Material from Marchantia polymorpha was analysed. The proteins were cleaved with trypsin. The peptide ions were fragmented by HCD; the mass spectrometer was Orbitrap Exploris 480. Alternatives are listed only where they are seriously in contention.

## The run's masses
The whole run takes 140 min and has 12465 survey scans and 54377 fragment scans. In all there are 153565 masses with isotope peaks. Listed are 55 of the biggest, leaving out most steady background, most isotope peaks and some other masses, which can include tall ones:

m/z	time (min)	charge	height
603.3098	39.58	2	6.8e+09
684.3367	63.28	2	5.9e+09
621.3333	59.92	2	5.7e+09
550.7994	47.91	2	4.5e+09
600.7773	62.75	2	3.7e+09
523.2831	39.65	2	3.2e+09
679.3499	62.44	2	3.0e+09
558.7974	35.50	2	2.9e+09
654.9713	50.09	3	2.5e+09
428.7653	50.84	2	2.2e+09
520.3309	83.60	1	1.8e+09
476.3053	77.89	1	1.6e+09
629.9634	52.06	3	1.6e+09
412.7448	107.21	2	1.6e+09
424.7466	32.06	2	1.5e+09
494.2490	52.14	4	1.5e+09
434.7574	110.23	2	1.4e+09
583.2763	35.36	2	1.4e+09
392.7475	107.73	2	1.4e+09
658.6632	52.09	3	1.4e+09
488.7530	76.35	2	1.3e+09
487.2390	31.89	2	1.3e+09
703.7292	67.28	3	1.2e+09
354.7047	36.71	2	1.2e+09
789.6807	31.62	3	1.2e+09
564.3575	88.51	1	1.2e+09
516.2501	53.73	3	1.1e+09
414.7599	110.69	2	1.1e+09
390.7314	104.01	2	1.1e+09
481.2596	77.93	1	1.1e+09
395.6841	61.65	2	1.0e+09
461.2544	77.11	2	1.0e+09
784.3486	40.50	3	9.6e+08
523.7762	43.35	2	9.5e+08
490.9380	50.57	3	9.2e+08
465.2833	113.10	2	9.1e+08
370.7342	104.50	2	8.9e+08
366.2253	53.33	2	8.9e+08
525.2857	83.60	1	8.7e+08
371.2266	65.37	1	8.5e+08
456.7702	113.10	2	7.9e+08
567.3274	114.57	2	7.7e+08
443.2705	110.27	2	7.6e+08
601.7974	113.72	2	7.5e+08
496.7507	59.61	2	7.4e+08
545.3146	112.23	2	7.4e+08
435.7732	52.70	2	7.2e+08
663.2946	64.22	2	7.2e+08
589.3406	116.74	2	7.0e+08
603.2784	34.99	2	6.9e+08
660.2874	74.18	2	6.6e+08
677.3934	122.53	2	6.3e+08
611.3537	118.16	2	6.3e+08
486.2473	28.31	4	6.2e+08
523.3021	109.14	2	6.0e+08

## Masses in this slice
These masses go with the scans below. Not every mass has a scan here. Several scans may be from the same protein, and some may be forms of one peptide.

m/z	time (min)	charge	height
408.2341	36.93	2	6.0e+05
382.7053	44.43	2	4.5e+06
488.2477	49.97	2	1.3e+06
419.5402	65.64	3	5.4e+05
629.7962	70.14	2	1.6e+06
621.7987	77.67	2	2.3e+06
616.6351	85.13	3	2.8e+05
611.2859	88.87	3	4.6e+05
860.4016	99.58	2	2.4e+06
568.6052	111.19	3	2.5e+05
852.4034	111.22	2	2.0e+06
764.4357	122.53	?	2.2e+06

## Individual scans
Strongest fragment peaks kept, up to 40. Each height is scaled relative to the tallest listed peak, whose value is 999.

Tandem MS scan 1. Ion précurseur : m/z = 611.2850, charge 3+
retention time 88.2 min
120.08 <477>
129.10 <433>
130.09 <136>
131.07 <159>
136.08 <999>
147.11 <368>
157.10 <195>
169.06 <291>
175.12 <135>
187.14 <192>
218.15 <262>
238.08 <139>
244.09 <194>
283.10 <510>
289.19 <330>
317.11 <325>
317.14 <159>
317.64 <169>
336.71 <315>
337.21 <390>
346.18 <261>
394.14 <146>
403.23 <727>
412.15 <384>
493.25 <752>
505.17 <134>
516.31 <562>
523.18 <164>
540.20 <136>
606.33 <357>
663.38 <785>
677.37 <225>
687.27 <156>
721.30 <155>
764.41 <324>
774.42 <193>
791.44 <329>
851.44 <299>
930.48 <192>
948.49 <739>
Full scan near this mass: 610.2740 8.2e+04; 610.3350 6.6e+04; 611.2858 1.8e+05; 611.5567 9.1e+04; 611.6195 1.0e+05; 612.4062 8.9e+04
Possible sequences:
1) LGMGTNM[Oxidation]YPSSALFGNR 0.50
2) LGM[Oxidation]GTNMYPSSALFGNR 0.50
Positional isomers that this scan does not fully resolve.
Source protein: Plasma membrane ATPase (Mp_3g12390, A0AAF6B024)
Explained peaks, taking the likeliest candidate: 120.08 immonium F, 136.08 immonium Y, 175.12 y1, 346.18 y3, 493.25 y4, 606.33 y5, 677.37 y6, 721.30 b7, 764.41 y7, 851.44 y8, 930.48 y9-H2O, 948.49 y9

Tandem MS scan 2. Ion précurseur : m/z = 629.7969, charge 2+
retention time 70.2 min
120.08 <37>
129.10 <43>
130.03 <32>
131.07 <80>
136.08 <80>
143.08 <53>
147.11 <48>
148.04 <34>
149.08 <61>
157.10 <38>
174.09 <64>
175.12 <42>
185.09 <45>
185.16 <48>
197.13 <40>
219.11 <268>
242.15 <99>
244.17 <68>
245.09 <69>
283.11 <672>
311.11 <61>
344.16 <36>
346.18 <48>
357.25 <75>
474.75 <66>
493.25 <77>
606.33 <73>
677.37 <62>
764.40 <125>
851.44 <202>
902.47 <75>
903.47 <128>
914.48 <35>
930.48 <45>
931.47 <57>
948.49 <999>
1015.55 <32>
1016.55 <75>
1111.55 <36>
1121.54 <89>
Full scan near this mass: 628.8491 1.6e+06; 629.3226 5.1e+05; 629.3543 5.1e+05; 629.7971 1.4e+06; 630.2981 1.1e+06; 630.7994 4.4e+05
Possible sequences:
1) M[Oxidation]YPSSALFGNR 0.99
Source protein: Plasma membrane ATPase (Mp_3g12390, A0AAF6B024)
Explained peaks: 120.08 immonium F, 136.08 immonium Y, 157.10 internal PS-CO, 175.12 y1, 185.09 internal PS, 283.11 a2, 311.11 b2, 344.16 b3-CH4SO, 346.18 y3, 474.75 y9++, 493.25 y4, 606.33 y5, 677.37 y6, 764.40 y7, 851.44 y8, 930.48 y9-H2O, 931.47 y9-NH3, 948.49 y9, 1111.55 y10

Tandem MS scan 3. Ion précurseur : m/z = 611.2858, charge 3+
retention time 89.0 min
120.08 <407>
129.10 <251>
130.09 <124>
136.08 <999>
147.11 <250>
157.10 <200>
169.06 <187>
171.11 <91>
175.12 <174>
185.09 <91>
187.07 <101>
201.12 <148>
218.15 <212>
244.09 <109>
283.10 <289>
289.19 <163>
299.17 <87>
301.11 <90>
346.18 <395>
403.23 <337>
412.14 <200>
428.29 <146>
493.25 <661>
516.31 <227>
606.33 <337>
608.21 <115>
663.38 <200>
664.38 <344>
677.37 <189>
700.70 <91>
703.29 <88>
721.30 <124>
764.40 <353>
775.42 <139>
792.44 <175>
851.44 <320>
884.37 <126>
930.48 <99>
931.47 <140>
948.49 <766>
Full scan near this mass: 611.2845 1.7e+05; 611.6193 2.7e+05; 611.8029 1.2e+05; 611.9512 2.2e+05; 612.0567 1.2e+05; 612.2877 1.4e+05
Relative to scan 2, this peptide measures about 573.26 Da heavier. Recurring here: scan 2's y1, y3, y4, y5, y6, y7, y8 and y9. Moved by the same mass: scan 2's b2 to 884.37 (b8 here).
Possible sequences:
1) LGM[Oxidation]GTNMYPSSALFGNR 0.55
2) LGMGTNM[Oxidation]YPSSALFGNR 0.45
Positional isomers that this scan does not fully resolve.
Source protein: Plasma membrane ATPase (Mp_3g12390, A0AAF6B024)
Explained peaks, taking the likeliest candidate: 120.08 immonium F, 136.08 immonium Y, 157.10 internal PS-CO, 171.11 b2, 175.12 y1, 185.09 internal PS, 346.18 y3, 493.25 y4, 606.33 y5, 677.37 y6, 703.29 b7-H2O, 721.30 b7, 764.40 y7, 851.44 y8, 884.37 b8, 930.48 y9-H2O, 948.49 y9

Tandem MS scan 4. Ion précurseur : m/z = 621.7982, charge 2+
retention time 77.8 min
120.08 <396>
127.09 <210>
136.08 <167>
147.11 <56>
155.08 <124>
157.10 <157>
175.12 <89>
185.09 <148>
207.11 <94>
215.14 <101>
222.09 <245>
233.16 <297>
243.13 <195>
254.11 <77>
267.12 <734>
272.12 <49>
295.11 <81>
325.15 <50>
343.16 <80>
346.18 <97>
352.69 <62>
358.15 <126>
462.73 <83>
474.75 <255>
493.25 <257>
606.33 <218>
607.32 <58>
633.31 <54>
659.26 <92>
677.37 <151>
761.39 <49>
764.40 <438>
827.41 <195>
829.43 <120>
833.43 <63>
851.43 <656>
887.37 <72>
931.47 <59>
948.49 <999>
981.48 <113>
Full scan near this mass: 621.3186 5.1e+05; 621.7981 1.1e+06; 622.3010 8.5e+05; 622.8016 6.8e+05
Compared with scan 2, the neutral mass is about 16.00 Da lighter. Recurring here: that scan's y3, y4, y5, y6, y7, y8, y9 and y9++. Shifted by that mass: scan 2's b2 to 295.11.
Possible sequences:
1) MYPSSALFGNR 0.99
Source protein: Plasma membrane ATPase (Mp_3g12390, A0AAF6B024)
Explained peaks: 120.08 immonium F, 136.08 immonium Y, 157.10 internal PS-CO, 175.12 y1, 185.09 internal PS, 254.11 internal PSS-H2O, 267.12 a2, 272.12 internal PSS, 295.11 b2, 343.16 internal PSSA, 346.18 y3, 474.75 y9++, 493.25 y4, 606.33 y5, 677.37 y6, 764.40 y7, 833.43 y8-H2O, 851.43 y8, 931.47 y9-NH3, 948.49 y9

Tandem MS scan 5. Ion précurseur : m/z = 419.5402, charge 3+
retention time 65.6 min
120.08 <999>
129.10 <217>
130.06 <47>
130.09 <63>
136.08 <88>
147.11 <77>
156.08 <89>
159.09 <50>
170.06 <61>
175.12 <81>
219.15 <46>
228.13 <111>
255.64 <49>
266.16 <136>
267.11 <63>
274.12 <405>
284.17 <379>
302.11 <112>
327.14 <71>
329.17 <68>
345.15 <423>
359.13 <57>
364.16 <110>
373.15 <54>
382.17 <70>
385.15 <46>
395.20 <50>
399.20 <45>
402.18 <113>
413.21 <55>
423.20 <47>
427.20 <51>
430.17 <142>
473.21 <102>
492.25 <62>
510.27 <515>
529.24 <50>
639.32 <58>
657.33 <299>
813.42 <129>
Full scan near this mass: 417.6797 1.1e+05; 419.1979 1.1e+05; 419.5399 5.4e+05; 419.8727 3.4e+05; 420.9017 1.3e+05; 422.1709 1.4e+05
Possible sequences:
1) AD[Dehydrated]GFAGVFPEHK 0.85
Source protein: Plasma membrane ATPase (Mp_3g12390, A0AAF6B024)
Explained peaks: 120.08 immonium F, 129.10 y1-H2O, 130.09 y1-NH3, 147.11 y1, 228.13 internal AGV, 255.64 y4++, 266.16 y2-H2O, 267.11 internal EH, 284.17 y2, 302.11 internal D[Dehydrated]GF, 329.17 y5++, 345.15 a4, 364.16 internal PEH, 373.15 b4, 395.20 y3-H2O, 413.21 y3, 492.25 y4-H2O, 510.27 y4, 639.32 y5-H2O, 657.33 y5, 813.42 y7

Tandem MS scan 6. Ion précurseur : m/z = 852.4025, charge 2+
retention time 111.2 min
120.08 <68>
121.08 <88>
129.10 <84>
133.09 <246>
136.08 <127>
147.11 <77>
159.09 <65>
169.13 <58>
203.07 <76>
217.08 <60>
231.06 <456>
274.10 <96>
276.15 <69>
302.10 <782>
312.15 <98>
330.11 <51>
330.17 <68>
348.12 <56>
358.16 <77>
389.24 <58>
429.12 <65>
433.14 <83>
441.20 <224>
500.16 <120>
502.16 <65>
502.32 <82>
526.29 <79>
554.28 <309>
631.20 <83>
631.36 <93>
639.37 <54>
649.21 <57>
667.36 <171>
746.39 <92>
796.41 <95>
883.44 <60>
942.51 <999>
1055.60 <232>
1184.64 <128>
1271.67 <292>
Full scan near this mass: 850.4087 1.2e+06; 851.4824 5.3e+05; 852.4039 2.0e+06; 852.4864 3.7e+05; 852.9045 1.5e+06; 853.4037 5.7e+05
Possible sequences:
1) DDAMSELPVDELIEK 0.99
Source protein: Plasma membrane ATPase (Mp_3g12390, A0AAF6B024)
Explained peaks: 129.10 y1-H2O, 147.11 y1, 203.07 a2, 217.08 internal SE, 231.06 b2, 274.10 a3, 276.15 y2, 302.10 b3, 312.15 internal PVD, 330.11 internal MSE-H2O, 330.17 internal SEL, 348.12 internal MSE, 358.16 internal DEL, 389.24 y3, 433.14 b4, 441.20 internal PVDE, 502.16 b5-H2O, 502.32 y4, 554.28 internal PVDEL, 631.20 b6-H2O, 631.36 y5, 649.21 b6, 667.36 internal PVDELI, 746.39 y6, 942.51 y8, 1055.60 y9, 1184.64 y10, 1271.67 y11

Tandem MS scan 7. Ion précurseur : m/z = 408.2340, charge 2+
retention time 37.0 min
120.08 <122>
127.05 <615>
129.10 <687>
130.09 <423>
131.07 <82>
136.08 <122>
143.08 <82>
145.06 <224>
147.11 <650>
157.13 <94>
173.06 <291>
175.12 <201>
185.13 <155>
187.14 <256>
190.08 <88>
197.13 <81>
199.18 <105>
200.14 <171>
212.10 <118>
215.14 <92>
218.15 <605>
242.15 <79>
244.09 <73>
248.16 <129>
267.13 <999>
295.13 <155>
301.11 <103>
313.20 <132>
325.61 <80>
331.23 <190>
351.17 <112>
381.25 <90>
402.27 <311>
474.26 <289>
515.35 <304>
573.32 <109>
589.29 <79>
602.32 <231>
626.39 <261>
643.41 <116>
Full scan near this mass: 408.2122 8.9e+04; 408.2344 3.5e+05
Possible sequences:
1) GDQLAIAK 0.99
Source protein: Plasma membrane ATPase (Mp_3g12390, A0AAF6B024)
Explained peaks: 129.10 y1-H2O, 130.09 y1-NH3, 145.06 a2, 147.11 y1, 173.06 b2, 200.14 y2-H2O, 218.15 y2, 301.11 b3, 331.23 y3, 402.27 y4, 515.35 y5, 626.39 y6-NH3, 643.41 y6

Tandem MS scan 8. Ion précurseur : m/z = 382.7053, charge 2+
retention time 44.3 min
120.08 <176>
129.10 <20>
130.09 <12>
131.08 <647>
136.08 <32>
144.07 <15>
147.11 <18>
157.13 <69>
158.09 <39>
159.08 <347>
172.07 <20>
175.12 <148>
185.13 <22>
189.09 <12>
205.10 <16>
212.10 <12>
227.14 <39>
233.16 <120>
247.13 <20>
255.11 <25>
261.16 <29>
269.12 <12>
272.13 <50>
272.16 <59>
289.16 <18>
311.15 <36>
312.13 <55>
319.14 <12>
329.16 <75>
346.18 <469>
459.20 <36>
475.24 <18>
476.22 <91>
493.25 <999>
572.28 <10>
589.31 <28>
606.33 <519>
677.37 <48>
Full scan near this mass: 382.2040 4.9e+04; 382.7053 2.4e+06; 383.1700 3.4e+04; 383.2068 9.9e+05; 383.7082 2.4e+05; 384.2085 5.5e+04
Against scan 4, this peptide measures about 478.19 Da lighter. Recurring here: scan 4's y1, y3, y4, y5 and y6.
Possible sequences:
1) SALFGNR 0.99
Source protein: Plasma membrane ATPase (Mp_3g12390, A0AAF6B024)
Explained peaks: 120.08 immonium F, 131.08 a2, 157.13 internal AL-CO, 158.09 y1-NH3, 159.08 b2, 172.07 internal GN, 175.12 y1, 185.13 internal AL, 205.10 internal FG, 233.16 internal LF-CO, 247.13 y4++, 261.16 internal LF, 272.13 y2-NH3, 272.16 b3, 289.16 y2, 319.14 internal FGN, 329.16 y3-NH3, 346.18 y3, 475.24 y4-H2O, 476.22 y4-NH3, 493.25 y4, 572.28 b6-H2O, 589.31 y5-NH3, 606.33 y5, 677.37 y6

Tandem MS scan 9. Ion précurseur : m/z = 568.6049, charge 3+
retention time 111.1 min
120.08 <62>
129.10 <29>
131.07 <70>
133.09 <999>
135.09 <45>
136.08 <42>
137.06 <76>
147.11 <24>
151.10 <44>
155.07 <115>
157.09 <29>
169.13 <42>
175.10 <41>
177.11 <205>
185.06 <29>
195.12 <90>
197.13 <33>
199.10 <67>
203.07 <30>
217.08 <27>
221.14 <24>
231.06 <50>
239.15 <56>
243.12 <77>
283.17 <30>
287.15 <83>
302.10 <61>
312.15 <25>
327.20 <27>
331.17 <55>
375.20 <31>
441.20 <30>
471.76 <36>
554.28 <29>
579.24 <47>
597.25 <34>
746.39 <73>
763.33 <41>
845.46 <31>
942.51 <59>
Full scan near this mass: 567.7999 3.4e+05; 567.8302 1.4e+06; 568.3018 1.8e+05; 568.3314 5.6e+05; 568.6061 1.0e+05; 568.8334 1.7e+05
The same neutral mass as scan 6, in a different charge state and at about the same time. Shared peaks include that scan's b2, b3, y1, y6 and y8.
Possible sequences:
1) DDAMSELPVDELIEK 0.99
Source protein: Plasma membrane ATPase (Mp_3g12390, A0AAF6B024)
Explained peaks: 129.10 y1-H2O, 147.11 y1, 195.12 y3++, 203.07 a2, 231.06 b2, 302.10 b3, 471.76 y8++, 746.39 y6, 845.46 y7, 942.51 y8

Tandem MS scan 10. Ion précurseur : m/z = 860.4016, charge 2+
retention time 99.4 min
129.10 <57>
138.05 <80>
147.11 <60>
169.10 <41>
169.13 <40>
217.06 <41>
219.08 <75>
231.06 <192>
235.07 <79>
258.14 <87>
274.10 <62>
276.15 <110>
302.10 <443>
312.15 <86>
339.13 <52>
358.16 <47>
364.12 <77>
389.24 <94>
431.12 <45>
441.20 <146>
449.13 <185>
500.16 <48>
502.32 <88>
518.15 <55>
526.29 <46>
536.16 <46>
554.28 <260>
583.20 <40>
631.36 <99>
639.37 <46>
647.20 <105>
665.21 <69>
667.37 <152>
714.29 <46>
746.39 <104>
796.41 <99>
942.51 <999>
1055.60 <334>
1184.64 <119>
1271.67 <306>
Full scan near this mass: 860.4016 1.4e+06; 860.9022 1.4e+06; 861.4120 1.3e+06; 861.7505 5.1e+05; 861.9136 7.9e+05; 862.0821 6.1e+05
Relative to scan 9, the neutral mass is about 16.00 Da heavier. Recurring here: that scan's b2, b3, y1, y6 and y8.
Possible sequences:
1) DDAM[Oxidation]SELPVDELIEK 0.99
Source protein: Plasma membrane ATPase (Mp_3g12390, A0AAF6B024)
Explained peaks: 129.10 y1-H2O, 147.11 y1, 217.06 internal M[Oxidation]S-H2O, 219.08 internal AM[Oxidation], 231.06 b2, 235.07 internal M[Oxidation]S, 258.14 y2-H2O, 274.10 a3, 276.15 y2, 302.10 b3, 312.15 internal PVD, 358.16 internal DEL, 364.12 internal M[Oxidation]SE, 389.24 y3, 431.12 b4-H2O, 441.20 internal PVDE, 449.13 b4, 502.32 y4, 518.15 b5-H2O, 536.16 b5, 554.28 internal PVDEL, 631.36 y5, 647.20 b6-H2O, 665.21 b6, 667.37 internal PVDELI, 714.29 b7-CH4SO, 746.39 y6, 942.51 y8, 1055.60 y9, 1184.64 y10, 1271.67 y11

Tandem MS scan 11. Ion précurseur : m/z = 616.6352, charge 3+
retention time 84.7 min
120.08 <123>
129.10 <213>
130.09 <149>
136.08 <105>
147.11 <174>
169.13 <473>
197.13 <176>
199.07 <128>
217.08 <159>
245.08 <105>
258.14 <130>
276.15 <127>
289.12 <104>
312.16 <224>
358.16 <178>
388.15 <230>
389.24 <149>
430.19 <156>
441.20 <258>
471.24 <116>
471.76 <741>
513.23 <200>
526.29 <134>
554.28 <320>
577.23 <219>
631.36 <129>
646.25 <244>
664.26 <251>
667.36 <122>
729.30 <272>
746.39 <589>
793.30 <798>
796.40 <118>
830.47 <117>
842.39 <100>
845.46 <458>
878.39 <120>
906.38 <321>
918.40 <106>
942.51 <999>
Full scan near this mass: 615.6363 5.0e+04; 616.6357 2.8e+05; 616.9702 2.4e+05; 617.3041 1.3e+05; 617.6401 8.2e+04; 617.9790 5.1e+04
Relative to scan 10, the neutral mass is about 128.10 Da heavier. Recurring here: scan 10's y1, y2, y3, y5, y6 and y8. Shifted by that mass: that scan's b3 to 430.19 (b4 here), b4 to 577.23 (b5 here), b5 to 664.26 (b6 here), b6 to 793.30 (b7 here).
Possible sequences:
1) KDDAM[Oxidation]SELPVDELIEK 0.99
Source protein: Plasma membrane ATPase (Mp_3g12390, A0AAF6B024)
Explained peaks: 129.10 y1-H2O, 130.09 y1-NH3, 147.11 y1, 169.13 internal PV-CO, 197.13 internal PV, 199.07 internal SE-H2O, 217.08 internal SE, 245.08 internal DE, 258.14 y2-H2O, 276.15 y2, 289.12 b5++, 312.16 internal PVD, 358.16 internal DEL, 388.15 b7-H2O++, 389.24 y3, 430.19 b4, 441.20 internal PVDE, 471.24 internal DELI, 471.76 y8++, 513.23 b5-CH4SO, 554.28 internal PVDEL, 577.23 b5, 631.36 y5, 646.25 b6-H2O, 664.26 b6, 667.36 internal PVDELI, 729.30 b7-CH4SO, 746.39 y6, 793.30 b7, 842.39 b15-H2O++, 845.46 y7, 878.39 a8, 906.38 b8, 942.51 y8

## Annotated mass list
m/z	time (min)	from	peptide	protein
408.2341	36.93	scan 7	GDQLAIAK	Plasma membrane ATPase (A0AAF6B024)
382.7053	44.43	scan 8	SALFGNR	Plasma membrane ATPase (A0AAF6B024)
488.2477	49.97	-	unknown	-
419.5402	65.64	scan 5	AD[Dehydrated]GFAGVFPEHK	Plasma membrane ATPase (A0AAF6B024)
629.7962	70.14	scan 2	M[Oxidation]YPSSALFGNR	Plasma membrane ATPase (A0AAF6B024)
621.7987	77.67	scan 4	MYPSSALFGNR	Plasma membrane ATPase (A0AAF6B024)
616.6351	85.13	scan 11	KDDAM[Oxidation]SELPVDELIEK	Plasma membrane ATPase (A0AAF6B024)
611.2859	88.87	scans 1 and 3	LGM[Oxidation]GTNMYPSSALFGNR (site uncertain)	Plasma membrane ATPase (A0AAF6B024)
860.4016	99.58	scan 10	DDAM[Oxidation]SELPVDELIEK	Plasma membrane ATPase (A0AAF6B024)
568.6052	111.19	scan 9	DDAMSELPVDELIEK	Plasma membrane ATPase (A0AAF6B024)
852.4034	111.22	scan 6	DDAMSELPVDELIEK	Plasma membrane ATPase (A0AAF6B024)
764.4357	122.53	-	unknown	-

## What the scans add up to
- Scans 1, 2, 3, 4, 5, 6, 7, 8, 9, 10 and 11: 7 peptides of Plasma membrane ATPase (Mp_3g12390, A0AAF6B024). These scans cover residues 516-523 and 529-573 of its 952 residues.